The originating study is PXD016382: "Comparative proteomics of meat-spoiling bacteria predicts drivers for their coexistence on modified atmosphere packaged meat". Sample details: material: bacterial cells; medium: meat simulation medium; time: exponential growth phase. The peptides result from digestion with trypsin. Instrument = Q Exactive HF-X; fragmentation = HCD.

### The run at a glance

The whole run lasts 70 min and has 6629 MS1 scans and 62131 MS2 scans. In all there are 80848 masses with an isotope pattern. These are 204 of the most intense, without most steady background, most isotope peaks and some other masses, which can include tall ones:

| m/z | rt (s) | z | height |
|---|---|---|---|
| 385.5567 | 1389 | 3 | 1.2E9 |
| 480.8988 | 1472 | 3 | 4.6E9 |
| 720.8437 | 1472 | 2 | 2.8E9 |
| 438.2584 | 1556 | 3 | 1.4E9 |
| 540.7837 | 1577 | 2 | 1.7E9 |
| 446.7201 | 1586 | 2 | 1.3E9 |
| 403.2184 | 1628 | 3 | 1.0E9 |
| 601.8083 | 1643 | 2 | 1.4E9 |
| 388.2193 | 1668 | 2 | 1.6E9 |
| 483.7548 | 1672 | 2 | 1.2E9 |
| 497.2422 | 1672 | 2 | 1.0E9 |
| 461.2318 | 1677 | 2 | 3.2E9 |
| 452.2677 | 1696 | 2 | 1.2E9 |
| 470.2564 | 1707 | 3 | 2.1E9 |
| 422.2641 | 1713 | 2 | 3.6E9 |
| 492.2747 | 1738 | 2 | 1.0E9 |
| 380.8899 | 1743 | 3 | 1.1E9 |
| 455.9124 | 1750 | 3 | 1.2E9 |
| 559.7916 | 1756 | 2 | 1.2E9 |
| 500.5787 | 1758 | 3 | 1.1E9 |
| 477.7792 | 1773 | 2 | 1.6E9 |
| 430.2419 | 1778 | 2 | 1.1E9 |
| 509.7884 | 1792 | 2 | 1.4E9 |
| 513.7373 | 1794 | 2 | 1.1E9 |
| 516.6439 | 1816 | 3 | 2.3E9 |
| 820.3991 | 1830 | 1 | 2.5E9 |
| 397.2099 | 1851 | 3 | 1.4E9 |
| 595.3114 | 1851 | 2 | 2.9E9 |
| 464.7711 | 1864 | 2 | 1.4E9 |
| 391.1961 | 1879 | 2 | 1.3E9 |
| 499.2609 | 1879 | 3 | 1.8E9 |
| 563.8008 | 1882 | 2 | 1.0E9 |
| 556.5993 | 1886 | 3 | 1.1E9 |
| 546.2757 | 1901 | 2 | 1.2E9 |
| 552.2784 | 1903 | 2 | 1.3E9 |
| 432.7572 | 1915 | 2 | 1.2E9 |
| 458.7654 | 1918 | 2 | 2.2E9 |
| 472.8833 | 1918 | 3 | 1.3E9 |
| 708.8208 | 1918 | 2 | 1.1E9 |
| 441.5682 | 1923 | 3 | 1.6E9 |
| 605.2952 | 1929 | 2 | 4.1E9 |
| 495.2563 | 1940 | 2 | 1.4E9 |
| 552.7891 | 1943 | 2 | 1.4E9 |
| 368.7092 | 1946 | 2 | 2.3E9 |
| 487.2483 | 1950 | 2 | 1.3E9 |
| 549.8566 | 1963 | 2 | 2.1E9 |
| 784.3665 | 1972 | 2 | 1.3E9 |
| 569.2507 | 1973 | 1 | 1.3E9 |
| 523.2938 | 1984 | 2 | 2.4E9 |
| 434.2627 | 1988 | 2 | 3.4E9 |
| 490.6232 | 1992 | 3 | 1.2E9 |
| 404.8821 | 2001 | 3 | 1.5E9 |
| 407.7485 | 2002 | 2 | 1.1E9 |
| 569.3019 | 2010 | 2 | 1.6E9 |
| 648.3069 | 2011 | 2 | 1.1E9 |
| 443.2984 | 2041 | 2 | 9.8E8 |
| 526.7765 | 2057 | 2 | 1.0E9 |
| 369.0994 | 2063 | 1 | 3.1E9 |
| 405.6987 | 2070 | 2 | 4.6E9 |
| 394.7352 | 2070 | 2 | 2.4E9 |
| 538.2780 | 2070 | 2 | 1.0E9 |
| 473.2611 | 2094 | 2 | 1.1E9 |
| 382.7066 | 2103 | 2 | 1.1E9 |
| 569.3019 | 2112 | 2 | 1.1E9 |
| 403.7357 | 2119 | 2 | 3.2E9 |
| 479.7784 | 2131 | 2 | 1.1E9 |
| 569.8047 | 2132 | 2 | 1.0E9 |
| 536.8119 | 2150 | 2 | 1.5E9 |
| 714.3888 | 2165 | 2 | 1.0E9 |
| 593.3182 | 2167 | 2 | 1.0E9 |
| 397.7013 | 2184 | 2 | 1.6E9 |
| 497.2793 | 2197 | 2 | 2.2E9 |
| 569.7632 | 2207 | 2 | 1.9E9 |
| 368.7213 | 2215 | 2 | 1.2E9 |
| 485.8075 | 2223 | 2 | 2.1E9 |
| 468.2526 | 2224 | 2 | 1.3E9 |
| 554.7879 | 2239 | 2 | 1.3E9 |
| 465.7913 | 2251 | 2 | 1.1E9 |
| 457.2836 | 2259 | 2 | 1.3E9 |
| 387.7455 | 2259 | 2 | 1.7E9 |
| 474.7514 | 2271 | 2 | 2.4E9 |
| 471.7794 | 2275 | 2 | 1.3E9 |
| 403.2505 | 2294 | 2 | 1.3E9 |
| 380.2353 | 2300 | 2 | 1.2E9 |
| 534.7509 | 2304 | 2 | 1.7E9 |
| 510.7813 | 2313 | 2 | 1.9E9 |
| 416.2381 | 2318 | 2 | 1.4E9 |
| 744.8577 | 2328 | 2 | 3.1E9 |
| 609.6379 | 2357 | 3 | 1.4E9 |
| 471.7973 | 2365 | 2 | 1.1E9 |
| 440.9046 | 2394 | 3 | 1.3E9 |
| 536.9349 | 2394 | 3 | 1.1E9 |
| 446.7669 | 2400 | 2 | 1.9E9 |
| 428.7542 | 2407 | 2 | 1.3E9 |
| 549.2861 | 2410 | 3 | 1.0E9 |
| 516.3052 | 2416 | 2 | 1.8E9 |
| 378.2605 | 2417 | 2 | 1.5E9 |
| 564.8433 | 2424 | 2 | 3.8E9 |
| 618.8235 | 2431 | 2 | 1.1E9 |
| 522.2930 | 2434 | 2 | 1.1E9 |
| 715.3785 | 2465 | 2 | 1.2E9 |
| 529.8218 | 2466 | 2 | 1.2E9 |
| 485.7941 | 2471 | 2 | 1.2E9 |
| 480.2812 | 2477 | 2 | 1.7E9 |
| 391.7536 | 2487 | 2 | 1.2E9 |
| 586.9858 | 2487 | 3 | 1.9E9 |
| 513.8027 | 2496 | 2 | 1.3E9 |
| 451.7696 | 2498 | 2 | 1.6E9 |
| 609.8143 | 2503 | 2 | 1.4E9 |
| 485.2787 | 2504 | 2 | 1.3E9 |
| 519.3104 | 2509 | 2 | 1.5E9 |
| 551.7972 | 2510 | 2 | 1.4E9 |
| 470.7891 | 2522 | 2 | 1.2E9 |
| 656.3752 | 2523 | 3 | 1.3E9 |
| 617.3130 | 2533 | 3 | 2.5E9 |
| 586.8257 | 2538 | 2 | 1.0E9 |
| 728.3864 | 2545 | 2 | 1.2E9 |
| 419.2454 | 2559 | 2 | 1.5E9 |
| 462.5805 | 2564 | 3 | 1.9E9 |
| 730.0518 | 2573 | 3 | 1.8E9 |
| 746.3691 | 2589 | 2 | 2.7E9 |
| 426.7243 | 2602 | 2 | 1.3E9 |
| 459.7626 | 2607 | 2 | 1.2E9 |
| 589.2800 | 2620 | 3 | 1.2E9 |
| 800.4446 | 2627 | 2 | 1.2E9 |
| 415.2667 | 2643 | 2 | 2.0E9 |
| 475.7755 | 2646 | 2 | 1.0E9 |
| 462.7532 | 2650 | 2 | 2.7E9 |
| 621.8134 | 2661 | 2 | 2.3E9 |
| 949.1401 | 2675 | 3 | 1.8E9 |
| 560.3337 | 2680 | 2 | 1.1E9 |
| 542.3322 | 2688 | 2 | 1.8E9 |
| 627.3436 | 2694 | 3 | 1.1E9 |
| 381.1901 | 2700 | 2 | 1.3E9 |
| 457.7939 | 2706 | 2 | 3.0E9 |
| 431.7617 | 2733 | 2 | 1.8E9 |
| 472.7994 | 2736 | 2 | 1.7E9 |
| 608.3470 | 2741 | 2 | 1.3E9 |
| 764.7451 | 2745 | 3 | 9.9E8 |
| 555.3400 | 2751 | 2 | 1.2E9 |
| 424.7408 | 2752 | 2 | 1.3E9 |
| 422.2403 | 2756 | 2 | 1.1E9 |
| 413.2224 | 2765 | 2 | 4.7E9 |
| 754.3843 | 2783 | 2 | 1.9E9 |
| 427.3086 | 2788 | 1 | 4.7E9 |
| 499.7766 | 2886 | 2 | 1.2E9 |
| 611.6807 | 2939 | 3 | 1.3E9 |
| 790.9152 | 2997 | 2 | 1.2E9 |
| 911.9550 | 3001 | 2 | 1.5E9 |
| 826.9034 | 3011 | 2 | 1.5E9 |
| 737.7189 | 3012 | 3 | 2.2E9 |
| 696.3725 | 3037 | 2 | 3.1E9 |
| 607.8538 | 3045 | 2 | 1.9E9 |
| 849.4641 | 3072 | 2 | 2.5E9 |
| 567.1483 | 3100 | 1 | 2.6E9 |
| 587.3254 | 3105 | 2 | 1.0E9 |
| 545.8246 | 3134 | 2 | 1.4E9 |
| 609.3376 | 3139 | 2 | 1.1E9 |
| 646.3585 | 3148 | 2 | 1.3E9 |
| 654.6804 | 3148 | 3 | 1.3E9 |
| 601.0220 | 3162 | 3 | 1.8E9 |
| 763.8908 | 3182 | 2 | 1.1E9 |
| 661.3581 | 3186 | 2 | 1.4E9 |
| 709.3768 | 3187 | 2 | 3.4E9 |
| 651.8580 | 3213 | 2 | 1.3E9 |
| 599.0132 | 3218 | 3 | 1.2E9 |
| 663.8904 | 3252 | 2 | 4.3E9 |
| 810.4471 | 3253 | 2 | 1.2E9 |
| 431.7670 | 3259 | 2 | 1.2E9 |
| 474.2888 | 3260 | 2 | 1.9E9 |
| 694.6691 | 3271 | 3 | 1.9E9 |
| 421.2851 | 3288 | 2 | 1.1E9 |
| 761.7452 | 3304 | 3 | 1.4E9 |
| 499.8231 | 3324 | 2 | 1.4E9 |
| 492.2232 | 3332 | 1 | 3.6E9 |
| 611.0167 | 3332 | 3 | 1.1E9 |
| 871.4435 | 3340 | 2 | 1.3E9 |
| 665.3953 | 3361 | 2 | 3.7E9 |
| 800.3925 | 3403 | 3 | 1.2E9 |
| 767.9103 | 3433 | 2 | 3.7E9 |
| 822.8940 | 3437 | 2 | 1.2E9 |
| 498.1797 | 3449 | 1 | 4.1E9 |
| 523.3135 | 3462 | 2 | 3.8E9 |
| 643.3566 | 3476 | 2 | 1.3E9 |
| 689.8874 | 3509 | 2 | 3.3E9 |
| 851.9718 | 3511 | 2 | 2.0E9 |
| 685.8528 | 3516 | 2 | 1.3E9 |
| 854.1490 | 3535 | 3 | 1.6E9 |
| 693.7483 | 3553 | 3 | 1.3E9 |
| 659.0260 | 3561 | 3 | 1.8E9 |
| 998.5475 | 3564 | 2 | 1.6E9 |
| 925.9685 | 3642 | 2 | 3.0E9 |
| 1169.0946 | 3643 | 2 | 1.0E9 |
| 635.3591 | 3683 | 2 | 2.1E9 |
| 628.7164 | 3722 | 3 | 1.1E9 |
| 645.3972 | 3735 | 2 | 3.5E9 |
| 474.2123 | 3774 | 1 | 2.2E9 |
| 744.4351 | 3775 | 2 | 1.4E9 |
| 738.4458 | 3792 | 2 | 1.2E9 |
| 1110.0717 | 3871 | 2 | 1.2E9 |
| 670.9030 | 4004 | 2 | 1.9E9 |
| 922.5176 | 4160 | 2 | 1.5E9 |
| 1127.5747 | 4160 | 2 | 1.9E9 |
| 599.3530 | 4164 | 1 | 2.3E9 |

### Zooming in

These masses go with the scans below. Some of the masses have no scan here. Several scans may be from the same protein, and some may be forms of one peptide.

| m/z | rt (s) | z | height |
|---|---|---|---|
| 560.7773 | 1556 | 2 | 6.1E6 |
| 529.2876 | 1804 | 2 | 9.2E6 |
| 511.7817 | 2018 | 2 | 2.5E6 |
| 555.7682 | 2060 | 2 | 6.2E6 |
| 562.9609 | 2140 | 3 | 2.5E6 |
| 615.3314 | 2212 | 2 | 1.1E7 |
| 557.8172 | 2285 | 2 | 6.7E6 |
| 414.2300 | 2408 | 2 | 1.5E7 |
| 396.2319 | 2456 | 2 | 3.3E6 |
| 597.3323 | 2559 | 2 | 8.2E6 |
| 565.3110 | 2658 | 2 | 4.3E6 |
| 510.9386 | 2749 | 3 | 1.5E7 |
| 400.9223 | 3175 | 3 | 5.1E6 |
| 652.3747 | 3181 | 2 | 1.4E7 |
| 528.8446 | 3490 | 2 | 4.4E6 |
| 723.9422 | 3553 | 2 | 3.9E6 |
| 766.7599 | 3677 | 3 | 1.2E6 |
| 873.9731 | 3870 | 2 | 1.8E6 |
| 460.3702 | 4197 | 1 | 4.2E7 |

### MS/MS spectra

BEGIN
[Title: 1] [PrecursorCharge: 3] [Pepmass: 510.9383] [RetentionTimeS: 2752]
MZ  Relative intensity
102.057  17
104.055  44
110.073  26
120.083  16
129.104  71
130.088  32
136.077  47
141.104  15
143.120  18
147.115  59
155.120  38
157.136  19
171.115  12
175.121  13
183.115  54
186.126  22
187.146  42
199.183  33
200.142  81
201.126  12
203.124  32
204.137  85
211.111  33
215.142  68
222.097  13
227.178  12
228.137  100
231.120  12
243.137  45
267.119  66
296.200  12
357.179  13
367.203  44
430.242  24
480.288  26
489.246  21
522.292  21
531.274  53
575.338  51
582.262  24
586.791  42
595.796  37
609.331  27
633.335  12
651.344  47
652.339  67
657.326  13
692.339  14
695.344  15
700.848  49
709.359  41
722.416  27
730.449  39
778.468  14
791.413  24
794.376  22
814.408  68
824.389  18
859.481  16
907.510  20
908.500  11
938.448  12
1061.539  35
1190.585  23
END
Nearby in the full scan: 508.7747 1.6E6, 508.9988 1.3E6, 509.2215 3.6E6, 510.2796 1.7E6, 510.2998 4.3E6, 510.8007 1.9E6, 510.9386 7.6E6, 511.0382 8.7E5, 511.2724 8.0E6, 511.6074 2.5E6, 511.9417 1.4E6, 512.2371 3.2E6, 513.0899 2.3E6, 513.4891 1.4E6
Peptide call: INLESDHLELYGK, 99%
Fragment matches: 102.06 [E immonium]; 110.07 [H immonium]; 129.10 [y(1)-18]; 130.09 [y(1)-17]; 136.08 [Y immonium]; 147.12 [y(1)]; 186.13 [y(2)-18]; 200.14 [a(2)]; 204.14 [y(2)]; 211.11 [b(2)-17]; 215.14 [int(LE-28)]; 228.14 [b(2)]; 243.14 [int(LE)]; 357.18 [int(NLE)]; 367.20 [y(3)]; 430.24 [y(7)(2+)]; 480.29 [y(4)]; 531.27 [y(9)(2+)]; 586.79 [y(10)-18(2+)]; 595.80 [y(10)(2+)]; 609.33 [y(5)]; 652.34 [y(11)(2+)]; 700.85 [y(12)-17(2+)]; 709.36 [y(12)(2+)]; 722.42 [y(6)]; 859.48 [y(7)]; 1061.54 [y(9)]; 1190.59 [y(10)]

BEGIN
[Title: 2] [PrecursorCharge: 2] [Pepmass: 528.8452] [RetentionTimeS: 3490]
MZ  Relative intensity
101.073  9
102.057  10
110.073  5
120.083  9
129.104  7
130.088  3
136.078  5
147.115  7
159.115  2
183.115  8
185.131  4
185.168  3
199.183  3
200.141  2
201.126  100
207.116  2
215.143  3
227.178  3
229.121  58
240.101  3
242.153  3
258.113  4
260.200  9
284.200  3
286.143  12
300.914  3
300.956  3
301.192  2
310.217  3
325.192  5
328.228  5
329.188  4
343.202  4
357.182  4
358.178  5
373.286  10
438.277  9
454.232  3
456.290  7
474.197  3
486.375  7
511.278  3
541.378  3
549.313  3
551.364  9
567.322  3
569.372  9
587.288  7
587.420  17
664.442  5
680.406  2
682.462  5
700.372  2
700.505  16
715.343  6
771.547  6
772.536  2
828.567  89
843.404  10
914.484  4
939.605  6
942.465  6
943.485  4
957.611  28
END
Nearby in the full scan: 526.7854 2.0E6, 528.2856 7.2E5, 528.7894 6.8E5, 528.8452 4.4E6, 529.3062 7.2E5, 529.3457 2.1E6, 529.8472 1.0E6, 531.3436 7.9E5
Peptide call: VEGALTLLLK, 99%
Fragment matches: 102.06 [E immonium]; 129.10 [y(1)-18]; 130.09 [y(1)-17]; 147.12 [y(1)]; 185.13 [int(AL)]; 199.18 [int(LL-28)]; 201.13 [a(2)]; 215.14 [int(LT)]; 227.18 [int(LL)]; 229.12 [b(2)]; 240.10 [int(EGA-18)]; 242.15 [int(GAL)]; 258.11 [int(EGA)]; 260.20 [y(2)]; 286.14 [b(3)]; 310.22 [int(LTL-18)]; 328.23 [int(LTL)]; 329.19 [a(4)]; 343.20 [int(GALT)]; 357.18 [b(4)]; 373.29 [y(3)]; 486.38 [y(4)]; 587.42 [y(5)]; 700.51 [y(6)]; 771.55 [y(7)]; 828.57 [y(8)]; 939.61 [y(9)-18]; 957.61 [y(9)]

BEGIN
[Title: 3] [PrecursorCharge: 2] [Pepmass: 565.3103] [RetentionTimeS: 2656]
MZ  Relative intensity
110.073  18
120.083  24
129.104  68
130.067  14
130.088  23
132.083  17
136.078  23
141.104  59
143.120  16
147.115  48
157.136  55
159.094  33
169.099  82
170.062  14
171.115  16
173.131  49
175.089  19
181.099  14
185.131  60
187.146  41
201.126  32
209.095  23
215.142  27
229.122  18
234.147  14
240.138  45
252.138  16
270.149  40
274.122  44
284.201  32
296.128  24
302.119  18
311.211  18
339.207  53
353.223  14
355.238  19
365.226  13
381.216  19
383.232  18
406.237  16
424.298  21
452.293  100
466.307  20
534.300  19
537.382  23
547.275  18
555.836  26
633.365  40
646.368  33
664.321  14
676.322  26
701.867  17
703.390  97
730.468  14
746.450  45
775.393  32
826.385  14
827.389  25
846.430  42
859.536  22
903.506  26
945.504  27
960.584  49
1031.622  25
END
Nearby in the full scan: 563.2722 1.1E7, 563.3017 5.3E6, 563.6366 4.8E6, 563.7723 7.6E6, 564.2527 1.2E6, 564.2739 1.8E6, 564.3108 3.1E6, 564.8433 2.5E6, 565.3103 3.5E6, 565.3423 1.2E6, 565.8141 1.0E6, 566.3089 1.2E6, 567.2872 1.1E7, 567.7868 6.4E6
Peptide call: EPSLGPTMGIK, 90%
Fragment matches: 130.09 [y(1)-17]; 147.12 [y(1)]; 209.10 [b(2)-18]; 296.13 [b(3)-18]; 646.37 [y(6)]; 664.32 [b(7)-18]; 703.39 [y(7)]; 903.51 [y(9)]

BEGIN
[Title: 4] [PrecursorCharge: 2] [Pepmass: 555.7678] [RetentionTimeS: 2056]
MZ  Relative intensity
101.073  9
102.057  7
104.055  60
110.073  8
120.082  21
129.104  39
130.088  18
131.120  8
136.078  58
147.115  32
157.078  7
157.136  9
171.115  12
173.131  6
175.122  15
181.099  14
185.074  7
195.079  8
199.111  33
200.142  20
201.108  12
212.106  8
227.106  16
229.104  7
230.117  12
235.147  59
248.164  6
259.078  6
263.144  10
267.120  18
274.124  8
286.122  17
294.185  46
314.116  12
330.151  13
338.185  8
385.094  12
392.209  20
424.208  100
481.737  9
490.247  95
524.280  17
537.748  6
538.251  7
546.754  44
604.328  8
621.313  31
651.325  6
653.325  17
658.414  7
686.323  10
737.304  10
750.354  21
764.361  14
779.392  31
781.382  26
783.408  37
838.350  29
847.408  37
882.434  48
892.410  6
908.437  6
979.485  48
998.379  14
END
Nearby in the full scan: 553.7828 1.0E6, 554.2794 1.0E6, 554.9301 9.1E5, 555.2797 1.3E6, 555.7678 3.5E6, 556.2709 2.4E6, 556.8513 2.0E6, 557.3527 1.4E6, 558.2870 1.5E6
Peptide call: MPTQETEFK, 99%
Fragment matches: 101.07 [Q immonium]; 102.06 [E immonium]; 104.06 [M immonium]; 120.08 [F immonium]; 129.10 [y(1)-18]; 130.09 [y(1)-17]; 147.12 [y(1)]; 201.11 [a(2)]; 229.10 [b(2)]; 294.19 [y(2)]; 330.15 [b(3)]; 481.74 [y(8)-17(2+)]; 490.25 [y(8)(2+)]; 524.28 [y(4)]; 653.33 [y(5)]; 764.36 [y(6)-17]; 781.38 [y(6)]; 882.43 [y(7)]; 979.49 [y(8)]

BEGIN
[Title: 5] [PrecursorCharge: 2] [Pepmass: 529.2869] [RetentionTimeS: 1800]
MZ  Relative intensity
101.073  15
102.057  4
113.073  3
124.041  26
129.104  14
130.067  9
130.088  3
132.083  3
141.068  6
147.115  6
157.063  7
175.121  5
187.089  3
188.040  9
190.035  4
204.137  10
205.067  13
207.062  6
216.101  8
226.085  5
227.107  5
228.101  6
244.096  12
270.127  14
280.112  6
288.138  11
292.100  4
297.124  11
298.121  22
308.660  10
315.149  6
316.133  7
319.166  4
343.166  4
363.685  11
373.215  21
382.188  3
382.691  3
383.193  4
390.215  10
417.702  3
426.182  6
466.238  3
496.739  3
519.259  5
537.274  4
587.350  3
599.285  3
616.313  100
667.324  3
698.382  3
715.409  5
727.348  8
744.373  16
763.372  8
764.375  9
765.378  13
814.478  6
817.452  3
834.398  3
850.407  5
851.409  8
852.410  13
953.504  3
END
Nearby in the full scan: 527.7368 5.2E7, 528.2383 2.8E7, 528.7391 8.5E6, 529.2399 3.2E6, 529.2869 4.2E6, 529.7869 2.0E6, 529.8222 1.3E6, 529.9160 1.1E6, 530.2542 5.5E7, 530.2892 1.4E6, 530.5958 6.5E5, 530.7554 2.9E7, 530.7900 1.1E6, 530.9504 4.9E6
Peptide call: NEVQTIPEK, 99%
Fragment matches: 101.07 [Q immonium]; 102.06 [E immonium]; 129.10 [y(1)-18]; 130.09 [y(1)-17]; 147.12 [y(1)]; 216.10 [a(2)]; 226.09 [b(2)-18]; 244.10 [b(2)]; 343.17 [b(3)]; 373.22 [y(3)]; 587.35 [y(5)]; 698.38 [y(6)-17]; 715.41 [y(6)]; 814.48 [y(7)]
Looks chimeric with: GM(ox)SPEAFDGK, charge 2, m/z 527.74; its peaks: 204.14 [y(2)]; 205.07 [b(2)]; 292.10 [b(3)]; 319.17 [y(3)]; 466.24 [y(4)]; 537.27 [y(5)]; 763.37 [y(7)]; 850.41 [y(8)]

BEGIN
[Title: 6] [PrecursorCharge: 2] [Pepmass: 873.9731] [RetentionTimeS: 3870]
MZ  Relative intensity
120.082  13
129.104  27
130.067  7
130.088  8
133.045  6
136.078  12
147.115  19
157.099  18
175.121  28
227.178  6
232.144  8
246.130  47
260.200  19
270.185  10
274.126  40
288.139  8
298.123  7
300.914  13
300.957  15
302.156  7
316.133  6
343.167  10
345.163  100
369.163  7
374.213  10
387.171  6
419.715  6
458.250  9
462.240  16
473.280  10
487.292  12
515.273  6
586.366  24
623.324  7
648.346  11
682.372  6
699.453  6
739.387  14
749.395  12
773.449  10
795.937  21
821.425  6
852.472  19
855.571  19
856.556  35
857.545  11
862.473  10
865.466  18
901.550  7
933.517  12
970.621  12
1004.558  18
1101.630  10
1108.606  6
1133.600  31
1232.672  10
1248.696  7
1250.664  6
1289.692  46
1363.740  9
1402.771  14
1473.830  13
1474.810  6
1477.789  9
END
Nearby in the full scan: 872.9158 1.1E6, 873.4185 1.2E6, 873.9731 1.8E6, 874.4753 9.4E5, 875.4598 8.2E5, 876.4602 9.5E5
Peptide call: C(cam)LALGVEAALTSVWEK, 99%
Fragment matches: 129.10 [y(1)-18]; 130.09 [y(1)-17]; 133.05 [a(1)]; 147.12 [y(1)]; 157.10 [int(GV)]; 246.13 [a(2)]; 270.19 [int(LGV)]; 274.13 [b(2)]; 288.14 [int(WE-28)]; 298.12 [int(WE-18)]; 316.13 [int(WE)]; 345.16 [b(3)]; 458.25 [b(4)]; 462.24 [y(3)]; 515.27 [b(5)]; 648.35 [y(5)]; 749.40 [y(6)]; 862.47 [y(7)]; 865.47 [precursor-17(2+)]; 933.52 [y(8)]; 1004.56 [y(9)]; 1133.60 [y(10)]; 1232.67 [y(11)]; 1289.69 [y(12)]; 1402.77 [y(13)]; 1473.83 [y(14)]

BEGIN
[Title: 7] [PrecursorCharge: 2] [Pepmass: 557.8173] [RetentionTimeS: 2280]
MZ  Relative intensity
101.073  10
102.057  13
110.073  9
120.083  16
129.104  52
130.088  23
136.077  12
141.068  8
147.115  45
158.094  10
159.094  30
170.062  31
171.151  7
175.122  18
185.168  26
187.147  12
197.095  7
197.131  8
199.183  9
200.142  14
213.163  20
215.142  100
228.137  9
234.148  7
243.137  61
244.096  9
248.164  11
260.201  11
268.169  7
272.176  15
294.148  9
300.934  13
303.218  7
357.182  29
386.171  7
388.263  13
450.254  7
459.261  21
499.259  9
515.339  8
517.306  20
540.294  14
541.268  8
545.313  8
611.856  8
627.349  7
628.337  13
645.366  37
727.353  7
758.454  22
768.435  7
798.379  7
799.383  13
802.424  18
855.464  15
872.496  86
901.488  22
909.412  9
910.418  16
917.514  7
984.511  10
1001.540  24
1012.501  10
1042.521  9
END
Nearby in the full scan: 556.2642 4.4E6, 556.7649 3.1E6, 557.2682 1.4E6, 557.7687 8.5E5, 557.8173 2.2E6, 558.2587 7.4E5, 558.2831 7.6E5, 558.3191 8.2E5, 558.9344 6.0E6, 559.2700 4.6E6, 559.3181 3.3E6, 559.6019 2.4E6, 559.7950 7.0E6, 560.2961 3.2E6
Peptide call: LENLQEQIK, 99%
Fragment matches: 101.07 [Q immonium]; 102.06 [E immonium]; 129.10 [y(1)-18]; 130.09 [y(1)-17]; 147.12 [y(1)]; 200.14 [int(NL-28)]; 215.14 [a(2)]; 228.14 [int(NL)]; 243.14 [b(2)]; 244.10 [int(EN)]; 260.20 [y(2)]; 357.18 [b(3)]; 386.17 [int(QEQ)]; 388.26 [y(3)]; 499.26 [int(LQEQ)]; 517.31 [y(4)]; 627.35 [y(5)-18]; 628.34 [y(5)-17]; 645.37 [y(5)]; 758.45 [y(6)]; 855.46 [y(7)-17]; 872.50 [y(7)]; 984.51 [y(8)-17]; 1001.54 [y(8)]

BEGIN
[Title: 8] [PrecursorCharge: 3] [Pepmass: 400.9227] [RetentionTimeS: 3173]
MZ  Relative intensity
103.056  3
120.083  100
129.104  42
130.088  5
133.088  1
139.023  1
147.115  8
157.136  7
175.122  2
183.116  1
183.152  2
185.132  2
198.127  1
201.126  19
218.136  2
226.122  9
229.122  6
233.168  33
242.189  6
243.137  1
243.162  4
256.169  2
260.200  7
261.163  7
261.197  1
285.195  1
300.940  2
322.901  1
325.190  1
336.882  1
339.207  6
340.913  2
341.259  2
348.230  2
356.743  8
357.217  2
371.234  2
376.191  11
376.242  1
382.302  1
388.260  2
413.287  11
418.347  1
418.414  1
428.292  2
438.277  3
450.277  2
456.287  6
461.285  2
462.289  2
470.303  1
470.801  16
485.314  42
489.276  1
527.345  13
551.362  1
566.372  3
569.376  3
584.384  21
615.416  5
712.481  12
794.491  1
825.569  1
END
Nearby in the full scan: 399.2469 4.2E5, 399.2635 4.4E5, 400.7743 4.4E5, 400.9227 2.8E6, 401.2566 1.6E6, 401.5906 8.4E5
Peptide call: FLDIKVPQLK, 99%
Fragment matches: 120.08 [F immonium]; 129.10 [y(1)-18]; 130.09 [y(1)-17]; 147.12 [y(1)]; 198.13 [int(PQ-28)]; 201.13 [int(LD-28)]; 226.12 [int(PQ)]; 229.12 [int(LD)]; 233.17 [a(2)]; 242.19 [y(2)-18]; 243.16 [y(4)(2+)]; 260.20 [y(2)]; 261.16 [b(2)]; 325.19 [int(VPQ)]; 339.21 [int(PQL)]; 341.26 [int(IKV)]; 348.23 [y(6)-17(2+)]; 356.74 [y(6)(2+)]; 357.22 [int(DIK)]; 371.23 [y(3)-17]; 376.19 [b(3)]; 388.26 [y(3)]; 413.29 [y(7)(2+)]; 438.28 [int(VPQL)]; 456.29 [int(DIKV)]; 461.29 [a(4)]; 462.29 [y(8)-17(2+)]; 470.30 [int(LDIK)]; 470.80 [y(8)(2+)]; 485.31 [y(4)]; 489.28 [b(4)]; 527.35 [y(9)(2+)]; 584.38 [y(5)]; 712.48 [y(6)]; 825.57 [y(7)]

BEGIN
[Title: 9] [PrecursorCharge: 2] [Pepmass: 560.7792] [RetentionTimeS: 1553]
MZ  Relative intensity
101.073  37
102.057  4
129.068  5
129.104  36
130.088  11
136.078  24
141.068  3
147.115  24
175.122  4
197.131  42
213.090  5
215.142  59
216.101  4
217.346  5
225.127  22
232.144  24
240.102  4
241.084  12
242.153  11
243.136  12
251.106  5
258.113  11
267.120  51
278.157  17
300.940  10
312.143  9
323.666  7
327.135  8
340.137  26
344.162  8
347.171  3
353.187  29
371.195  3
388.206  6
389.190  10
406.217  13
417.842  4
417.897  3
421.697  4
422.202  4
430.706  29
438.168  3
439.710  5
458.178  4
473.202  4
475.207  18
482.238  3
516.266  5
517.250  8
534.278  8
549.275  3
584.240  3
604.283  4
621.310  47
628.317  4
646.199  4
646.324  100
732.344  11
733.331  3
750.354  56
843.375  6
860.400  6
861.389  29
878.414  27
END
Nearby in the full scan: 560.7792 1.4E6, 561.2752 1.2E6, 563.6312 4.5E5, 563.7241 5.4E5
Peptide call: ELQESQQMK, 99%
Fragment matches: 101.07 [Q immonium]; 102.06 [a(1)]; 129.10 [y(1)-18]; 130.09 [y(1)-17]; 147.12 [y(1)]; 215.14 [a(2)]; 216.10 [int(SQ)]; 225.13 [b(2)-18]; 240.10 [int(QE-18)]; 242.15 [int(LQ)]; 243.14 [b(2)]; 258.11 [int(QE)]; 278.16 [y(2)]; 344.16 [int(SQQ)]; 353.19 [b(3)-18]; 371.20 [b(3)]; 388.21 [y(3)-18]; 389.19 [y(3)-17]; 406.22 [y(3)]; 430.71 [y(7)-18(2+)]; 439.71 [y(7)(2+)]; 473.20 [int(QESQ)]; 516.27 [y(4)-18]; 517.25 [y(4)-17]; 534.28 [y(4)]; 604.28 [y(5)-17]; 621.31 [y(5)]; 732.34 [y(6)-18]; 733.33 [y(6)-17]; 750.35 [y(6)]; 860.40 [y(7)-18]; 861.39 [y(7)-17]; 878.41 [y(7)]

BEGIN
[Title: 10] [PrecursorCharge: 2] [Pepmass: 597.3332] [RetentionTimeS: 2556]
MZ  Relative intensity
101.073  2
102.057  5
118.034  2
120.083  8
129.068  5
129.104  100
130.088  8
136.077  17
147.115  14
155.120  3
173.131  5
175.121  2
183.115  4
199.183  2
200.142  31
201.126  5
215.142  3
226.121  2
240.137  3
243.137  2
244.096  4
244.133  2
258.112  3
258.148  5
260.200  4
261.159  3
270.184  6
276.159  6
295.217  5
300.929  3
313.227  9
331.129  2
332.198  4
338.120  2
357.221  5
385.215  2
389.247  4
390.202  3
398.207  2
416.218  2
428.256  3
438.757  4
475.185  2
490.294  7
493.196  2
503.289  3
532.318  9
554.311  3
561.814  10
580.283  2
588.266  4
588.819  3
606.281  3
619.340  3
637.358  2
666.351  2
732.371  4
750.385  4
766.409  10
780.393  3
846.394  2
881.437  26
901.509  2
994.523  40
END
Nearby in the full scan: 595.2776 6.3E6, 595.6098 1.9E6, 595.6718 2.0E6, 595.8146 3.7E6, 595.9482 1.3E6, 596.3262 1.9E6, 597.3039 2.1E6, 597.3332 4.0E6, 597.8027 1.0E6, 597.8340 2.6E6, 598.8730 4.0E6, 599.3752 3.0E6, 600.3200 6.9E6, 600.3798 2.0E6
Peptide call: AKIDFETLEK, 99%
Fragment matches: 102.06 [E immonium]; 120.08 [F immonium]; 129.10 [y(1)-18]; 130.09 [y(1)-17]; 147.12 [y(1)]; 183.12 [b(2)-17]; 200.14 [b(2)]; 215.14 [int(TL)]; 243.14 [int(LE)]; 258.15 [y(2)-18]; 276.16 [y(2)]; 295.22 [b(3)-18]; 313.23 [b(3)]; 357.22 [int(KID)]; 389.25 [y(3)]; 428.26 [b(4)]; 490.29 [y(4)]; 493.20 [int(DFET)]; 561.81 [y(9)(2+)]; 588.82 [precursor-17(2+)]; 619.34 [y(5)]; 766.41 [y(6)]; 881.44 [y(7)]; 994.52 [y(8)]

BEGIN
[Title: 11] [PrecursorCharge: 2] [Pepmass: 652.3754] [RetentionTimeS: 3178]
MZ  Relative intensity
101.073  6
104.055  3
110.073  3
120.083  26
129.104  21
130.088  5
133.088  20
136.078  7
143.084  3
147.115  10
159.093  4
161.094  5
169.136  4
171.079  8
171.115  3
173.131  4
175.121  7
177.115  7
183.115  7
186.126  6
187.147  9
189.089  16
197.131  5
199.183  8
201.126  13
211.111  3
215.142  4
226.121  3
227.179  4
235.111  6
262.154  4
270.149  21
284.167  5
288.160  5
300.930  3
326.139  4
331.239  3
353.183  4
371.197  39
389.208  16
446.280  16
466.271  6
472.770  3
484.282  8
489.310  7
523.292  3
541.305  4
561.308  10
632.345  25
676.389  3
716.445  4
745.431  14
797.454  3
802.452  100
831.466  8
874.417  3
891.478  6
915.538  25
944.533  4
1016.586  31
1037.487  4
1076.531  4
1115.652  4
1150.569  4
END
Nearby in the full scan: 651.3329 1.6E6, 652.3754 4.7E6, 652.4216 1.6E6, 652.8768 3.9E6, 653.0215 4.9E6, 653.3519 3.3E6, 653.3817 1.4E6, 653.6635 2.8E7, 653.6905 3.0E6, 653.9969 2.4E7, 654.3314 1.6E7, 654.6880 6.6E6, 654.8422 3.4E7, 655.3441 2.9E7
Peptide call: STVTIGLADALSR, 99%
Fragment matches: 161.09 [a(2)]; 171.08 [b(2)-18]; 171.12 [int(IG)]; 173.13 [int(TV-28)]; 175.12 [y(1)]; 183.12 [int(TV-18)]; 187.15 [int(TI-28)]; 189.09 [b(2)]; 197.13 [int(TI-18)]; 201.13 [int(TV)]; 215.14 [int(TI)]; 262.15 [y(2)]; 270.15 [b(3)-18]; 288.16 [b(3)]; 371.20 [b(4)-18]; 389.21 [b(4)]; 446.28 [y(4)]; 484.28 [b(5)-18]; 541.31 [b(6)-18]; 561.31 [y(5)]; 632.35 [y(6)]; 745.43 [y(7)]; 802.45 [y(8)]; 915.54 [y(9)]; 1016.59 [y(10)]; 1115.65 [y(11)]

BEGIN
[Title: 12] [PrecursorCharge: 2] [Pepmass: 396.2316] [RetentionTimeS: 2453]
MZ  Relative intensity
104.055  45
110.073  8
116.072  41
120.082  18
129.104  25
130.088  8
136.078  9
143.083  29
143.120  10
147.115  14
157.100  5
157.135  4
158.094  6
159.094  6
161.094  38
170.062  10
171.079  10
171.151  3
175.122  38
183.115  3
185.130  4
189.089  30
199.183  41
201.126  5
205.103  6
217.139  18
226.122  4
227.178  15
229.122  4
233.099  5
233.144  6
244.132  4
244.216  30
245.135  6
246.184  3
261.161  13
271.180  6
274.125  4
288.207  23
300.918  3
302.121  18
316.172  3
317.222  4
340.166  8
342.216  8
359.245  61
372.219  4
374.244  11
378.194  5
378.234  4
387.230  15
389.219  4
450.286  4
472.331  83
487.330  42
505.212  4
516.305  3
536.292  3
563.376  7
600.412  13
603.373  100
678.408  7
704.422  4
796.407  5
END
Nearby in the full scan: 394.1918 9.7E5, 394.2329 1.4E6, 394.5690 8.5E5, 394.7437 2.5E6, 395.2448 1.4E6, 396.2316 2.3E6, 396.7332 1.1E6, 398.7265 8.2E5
Peptide call: STMIALR, 99%
Fragment matches: 104.06 [M immonium]; 157.14 [int(IA-28)]; 158.09 [y(1)-17]; 161.09 [a(2)]; 171.08 [b(2)-18]; 175.12 [y(1)]; 185.13 [int(IA)]; 189.09 [b(2)]; 205.10 [int(TM-28)]; 217.14 [int(MI-28)]; 233.10 [int(TM)]; 245.14 [int(MI)]; 271.18 [y(2)-17]; 288.21 [y(2)]; 302.12 [b(3)-18]; 316.17 [int(MIA)]; 342.22 [y(3)-17]; 359.25 [y(3)]; 387.23 [precursor-18(2+)]; 472.33 [y(4)]; 603.37 [y(5)]; 704.42 [y(6)]

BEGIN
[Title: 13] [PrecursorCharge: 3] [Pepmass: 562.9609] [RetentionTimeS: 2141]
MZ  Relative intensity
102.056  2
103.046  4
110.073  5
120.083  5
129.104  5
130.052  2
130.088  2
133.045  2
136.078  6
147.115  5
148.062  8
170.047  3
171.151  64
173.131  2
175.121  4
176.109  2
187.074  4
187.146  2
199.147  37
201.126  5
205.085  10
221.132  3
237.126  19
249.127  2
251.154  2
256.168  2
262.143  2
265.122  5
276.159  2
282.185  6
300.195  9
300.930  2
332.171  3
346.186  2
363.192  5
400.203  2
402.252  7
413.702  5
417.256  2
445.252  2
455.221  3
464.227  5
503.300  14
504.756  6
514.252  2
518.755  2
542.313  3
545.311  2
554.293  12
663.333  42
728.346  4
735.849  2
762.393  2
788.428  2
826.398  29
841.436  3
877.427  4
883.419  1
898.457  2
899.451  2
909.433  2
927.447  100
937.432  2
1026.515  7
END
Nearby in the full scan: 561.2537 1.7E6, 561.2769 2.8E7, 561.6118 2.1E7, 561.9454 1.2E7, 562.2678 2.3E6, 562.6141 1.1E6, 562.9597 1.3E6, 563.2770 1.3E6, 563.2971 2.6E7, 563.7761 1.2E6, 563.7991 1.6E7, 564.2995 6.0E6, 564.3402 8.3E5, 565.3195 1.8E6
Peptide call: HLDNQYKDEVNALK, 60%
Fragment matches: 102.06 [E immonium]; 110.07 [H immonium]; 130.09 [y(1)-17]; 136.08 [Y immonium]; 147.12 [y(1)]; 251.15 [b(2)]; 788.43 [y(7)]; 899.45 [b(7)]

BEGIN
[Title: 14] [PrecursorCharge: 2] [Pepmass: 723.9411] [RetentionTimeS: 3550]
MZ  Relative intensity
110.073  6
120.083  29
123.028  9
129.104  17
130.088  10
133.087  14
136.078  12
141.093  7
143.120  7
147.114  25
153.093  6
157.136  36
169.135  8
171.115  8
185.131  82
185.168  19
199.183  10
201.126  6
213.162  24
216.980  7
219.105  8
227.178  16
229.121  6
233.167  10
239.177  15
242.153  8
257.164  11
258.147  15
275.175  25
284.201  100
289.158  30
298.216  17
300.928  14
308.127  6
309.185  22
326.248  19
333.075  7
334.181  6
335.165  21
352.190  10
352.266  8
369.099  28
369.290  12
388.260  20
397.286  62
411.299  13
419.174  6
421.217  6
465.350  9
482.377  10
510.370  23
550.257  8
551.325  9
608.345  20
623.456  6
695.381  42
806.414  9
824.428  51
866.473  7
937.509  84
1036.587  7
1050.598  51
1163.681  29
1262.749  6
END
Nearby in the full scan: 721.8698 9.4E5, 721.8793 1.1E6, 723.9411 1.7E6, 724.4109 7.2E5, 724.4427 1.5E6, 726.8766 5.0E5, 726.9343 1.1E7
Peptide call: ALVLLLESGYIQK, 99%
Fragment matches: 129.10 [y(1)-18]; 130.09 [y(1)-17]; 136.08 [Y immonium]; 147.11 [y(1)]; 157.14 [a(2)]; 185.13 [b(2)]; 185.17 [int(LV-28)]; 199.18 [int(LL-28)]; 213.16 [int(LV)]; 227.18 [int(LL)]; 242.15 [int(IQ)]; 257.16 [y(2)-18]; 258.15 [y(2)-17]; 275.18 [y(2)]; 284.20 [b(3)]; 308.13 [int(SGY)]; 326.25 [int(LVL)]; 334.18 [int(GYI)]; 369.29 [a(4)]; 388.26 [y(3)]; 397.29 [b(4)]; 482.38 [a(5)]; 510.37 [b(5)]; 551.33 [y(4)]; 608.35 [y(5)]; 623.46 [b(6)]; 695.38 [y(6)]; 806.41 [y(7)-18]; 824.43 [y(7)]; 937.51 [y(8)]; 1050.60 [y(9)]; 1163.68 [y(10)]; 1262.75 [y(11)]

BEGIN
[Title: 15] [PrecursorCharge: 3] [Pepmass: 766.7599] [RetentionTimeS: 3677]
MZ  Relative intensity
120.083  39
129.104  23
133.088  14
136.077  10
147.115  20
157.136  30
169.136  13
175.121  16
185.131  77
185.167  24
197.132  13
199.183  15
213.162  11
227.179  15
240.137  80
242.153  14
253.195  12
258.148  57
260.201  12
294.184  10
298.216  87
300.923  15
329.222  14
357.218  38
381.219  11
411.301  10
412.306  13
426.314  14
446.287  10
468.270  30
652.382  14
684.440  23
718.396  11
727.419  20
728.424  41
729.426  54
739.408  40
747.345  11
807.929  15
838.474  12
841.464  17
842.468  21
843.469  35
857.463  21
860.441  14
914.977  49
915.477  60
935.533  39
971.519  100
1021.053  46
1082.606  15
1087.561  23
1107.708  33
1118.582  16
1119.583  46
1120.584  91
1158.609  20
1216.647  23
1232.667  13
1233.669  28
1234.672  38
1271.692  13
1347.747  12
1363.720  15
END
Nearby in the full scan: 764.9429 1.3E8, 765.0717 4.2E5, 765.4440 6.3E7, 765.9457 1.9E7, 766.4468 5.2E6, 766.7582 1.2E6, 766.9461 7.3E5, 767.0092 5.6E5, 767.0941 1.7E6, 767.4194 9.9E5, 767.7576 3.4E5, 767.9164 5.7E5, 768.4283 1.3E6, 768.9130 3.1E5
Peptide call: GSIVLDVNRFDFPVSGLTSFK, 90%
Fragment matches: 120.08 [F immonium]; 129.10 [y(1)-18]; 147.12 [y(1)]; 240.14 [b(3)-18]; 258.15 [b(3)]; 294.18 [y(2)]; 329.22 [a(4)]; 357.22 [b(4)]; 381.22 [y(3)]; 468.27 [y(9)(2+)]; 652.38 [y(6)]; 739.41 [y(7)]; 807.93 [y(14)(2+)]; 838.47 [y(8)]; 857.46 [y(15)(2+)]; 914.98 [y(16)(2+)]; 915.48 [y(16)(2+) isotope]; 935.53 [y(9)]; 971.52 [y(17)(2+)]; 1021.05 [y(18)(2+)]; 1082.61 [y(10)]; 1216.65 [b(11)]; 1363.72 [b(12)]

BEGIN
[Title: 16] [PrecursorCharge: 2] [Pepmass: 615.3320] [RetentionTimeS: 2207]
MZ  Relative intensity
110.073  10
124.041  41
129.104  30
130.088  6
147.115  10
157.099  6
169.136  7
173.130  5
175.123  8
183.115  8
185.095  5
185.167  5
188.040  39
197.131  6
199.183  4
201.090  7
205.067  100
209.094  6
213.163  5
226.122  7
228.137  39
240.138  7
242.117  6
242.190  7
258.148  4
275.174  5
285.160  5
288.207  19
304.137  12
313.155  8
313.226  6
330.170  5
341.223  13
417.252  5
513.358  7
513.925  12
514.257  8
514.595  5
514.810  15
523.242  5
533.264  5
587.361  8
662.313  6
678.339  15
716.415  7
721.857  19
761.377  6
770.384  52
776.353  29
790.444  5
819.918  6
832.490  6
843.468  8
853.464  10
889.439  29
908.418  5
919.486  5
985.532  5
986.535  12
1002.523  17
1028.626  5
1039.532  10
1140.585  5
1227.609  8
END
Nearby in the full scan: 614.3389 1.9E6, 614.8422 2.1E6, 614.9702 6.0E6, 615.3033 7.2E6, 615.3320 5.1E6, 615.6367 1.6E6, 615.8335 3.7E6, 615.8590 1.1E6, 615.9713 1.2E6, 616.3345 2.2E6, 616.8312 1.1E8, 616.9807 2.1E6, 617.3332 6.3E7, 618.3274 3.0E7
Peptide call: GAVLLNEEEQK, 99%
Fragment matches: 129.10 [y(1)-18]; 130.09 [y(1)-17]; 147.12 [y(1)]; 228.14 [b(3)]; 258.15 [y(2)-17]; 275.17 [y(2)]; 313.23 [a(4)]; 341.22 [b(4)]; 533.26 [y(4)]; 662.31 [y(5)]; 776.35 [y(6)]; 889.44 [y(7)]; 1002.52 [y(8)]
Looks chimeric with: GM(ox)VPSGASTGEHEAVELR, charge 3, m/z 614.97; its peaks: 175.12 [y(1)]; 205.07 [b(2)]; 288.21 [y(2)]; 304.14 [b(3)]; 417.25 [y(3)]; 587.36 [y(5)]; 853.46 [y(7)]; 1039.53 [y(9)]; 1140.59 [y(10)]; 1227.61 [y(11)]

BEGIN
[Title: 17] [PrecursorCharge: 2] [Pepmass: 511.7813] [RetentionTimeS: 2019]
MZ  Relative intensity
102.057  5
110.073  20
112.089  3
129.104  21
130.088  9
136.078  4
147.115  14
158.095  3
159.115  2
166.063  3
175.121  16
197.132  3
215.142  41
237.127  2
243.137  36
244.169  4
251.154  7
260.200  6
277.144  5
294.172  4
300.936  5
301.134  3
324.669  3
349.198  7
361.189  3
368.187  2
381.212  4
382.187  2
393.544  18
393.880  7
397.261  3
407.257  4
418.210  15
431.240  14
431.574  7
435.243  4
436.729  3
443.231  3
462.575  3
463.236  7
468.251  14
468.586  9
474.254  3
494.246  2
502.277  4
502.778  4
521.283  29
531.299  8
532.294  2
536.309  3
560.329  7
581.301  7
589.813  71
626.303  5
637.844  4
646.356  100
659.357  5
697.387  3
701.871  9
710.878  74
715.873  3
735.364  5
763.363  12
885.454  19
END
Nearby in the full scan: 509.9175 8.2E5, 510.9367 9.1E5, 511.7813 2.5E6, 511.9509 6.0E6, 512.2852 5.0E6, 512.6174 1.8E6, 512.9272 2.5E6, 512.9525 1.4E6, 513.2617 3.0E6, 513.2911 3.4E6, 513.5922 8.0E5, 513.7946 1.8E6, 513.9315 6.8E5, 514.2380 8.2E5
Peptide call: (pyro)-QTIHYHIK, 90%
Fragment matches: 110.07 [H immonium]; 129.10 [y(1)-18]; 130.09 [y(1)-17]; 136.08 [Y immonium]; 147.12 [y(1)]; 260.20 [y(2)]; 349.20 [y(5)(2+)]; 382.19 [b(6)(2+)]; 397.26 [y(3)]; 435.24 [a(4)]; 463.24 [b(4)]; 502.78 [precursor-18(2+)]; 560.33 [y(4)]; 626.30 [b(5)]; 697.39 [y(5)]; 735.36 [a(6)]; 763.36 [b(6)]

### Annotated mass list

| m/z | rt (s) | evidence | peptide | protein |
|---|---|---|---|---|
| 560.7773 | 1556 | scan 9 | ELQESQQMK | treR |
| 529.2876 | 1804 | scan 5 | NEVQTIPEK | treR |
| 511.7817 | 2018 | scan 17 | (pyro)-QTIHYHIK | Replication-associated protein (A0A1Z5AZE7) |
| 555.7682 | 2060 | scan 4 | MPTQETEFK | Replication-associated protein (A0A1Z5AZE7) |
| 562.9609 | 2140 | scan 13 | HLDNQYKDEVNALK (uncertain) | Replication-associated protein (A0A1Z5AZE7), if the peptide is right |
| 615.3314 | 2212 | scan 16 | GAVLLNEEEQK | Replication-associated protein (A0A1Z5AZE7) |
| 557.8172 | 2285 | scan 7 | LENLQEQIK | Replication-associated protein (A0A1Z5AZE7) |
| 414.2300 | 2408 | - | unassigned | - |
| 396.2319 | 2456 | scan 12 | STMIALR | fhs |
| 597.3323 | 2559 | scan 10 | AKIDFETLEK | fhs |
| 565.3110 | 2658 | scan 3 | EPSLGPTMGIK | fhs |
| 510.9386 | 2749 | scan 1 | INLESDHLELYGK | fhs |
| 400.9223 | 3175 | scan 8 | FLDIKVPQLK | fhs |
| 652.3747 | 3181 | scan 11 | STVTIGLADALSR | fhs |
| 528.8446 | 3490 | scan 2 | VEGALTLLLK | fhs |
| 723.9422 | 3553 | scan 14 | ALVLLLESGYIQK | treR |
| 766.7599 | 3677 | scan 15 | GSIVLDVNRFDFPVSGLTSFK | treR |
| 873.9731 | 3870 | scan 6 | C(cam)LALGVEAALTSVWEK | fhs |
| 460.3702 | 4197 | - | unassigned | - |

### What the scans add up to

- Scans 1, 2, 3, 6, 8, 10, 11 and 12: 8 peptides of Formate--tetrahydrofolate ligase (fhs, A0AAW9K735). These scans cover residues 24-36, 39-48, 73-85, 89-106, 241-250, 311-320 and 397-412 of its 557 residues.
- Scans 4, 7, 16 and 17: 4 peptides of Replication-associated protein (BN424_pb0010, A0A1Z5AZE7). These scans cover residues 20-27, 40-50, 195-203 and 220-228 of its 248 residues. Scan 13 may belong here too.
- Scans 5, 9, 14 and 15: 4 peptides of Trehalose operon repressor (treR, A0AAW9JT22). These scans cover residues 46-58, 63-92 and 100-108 of its 238 residues.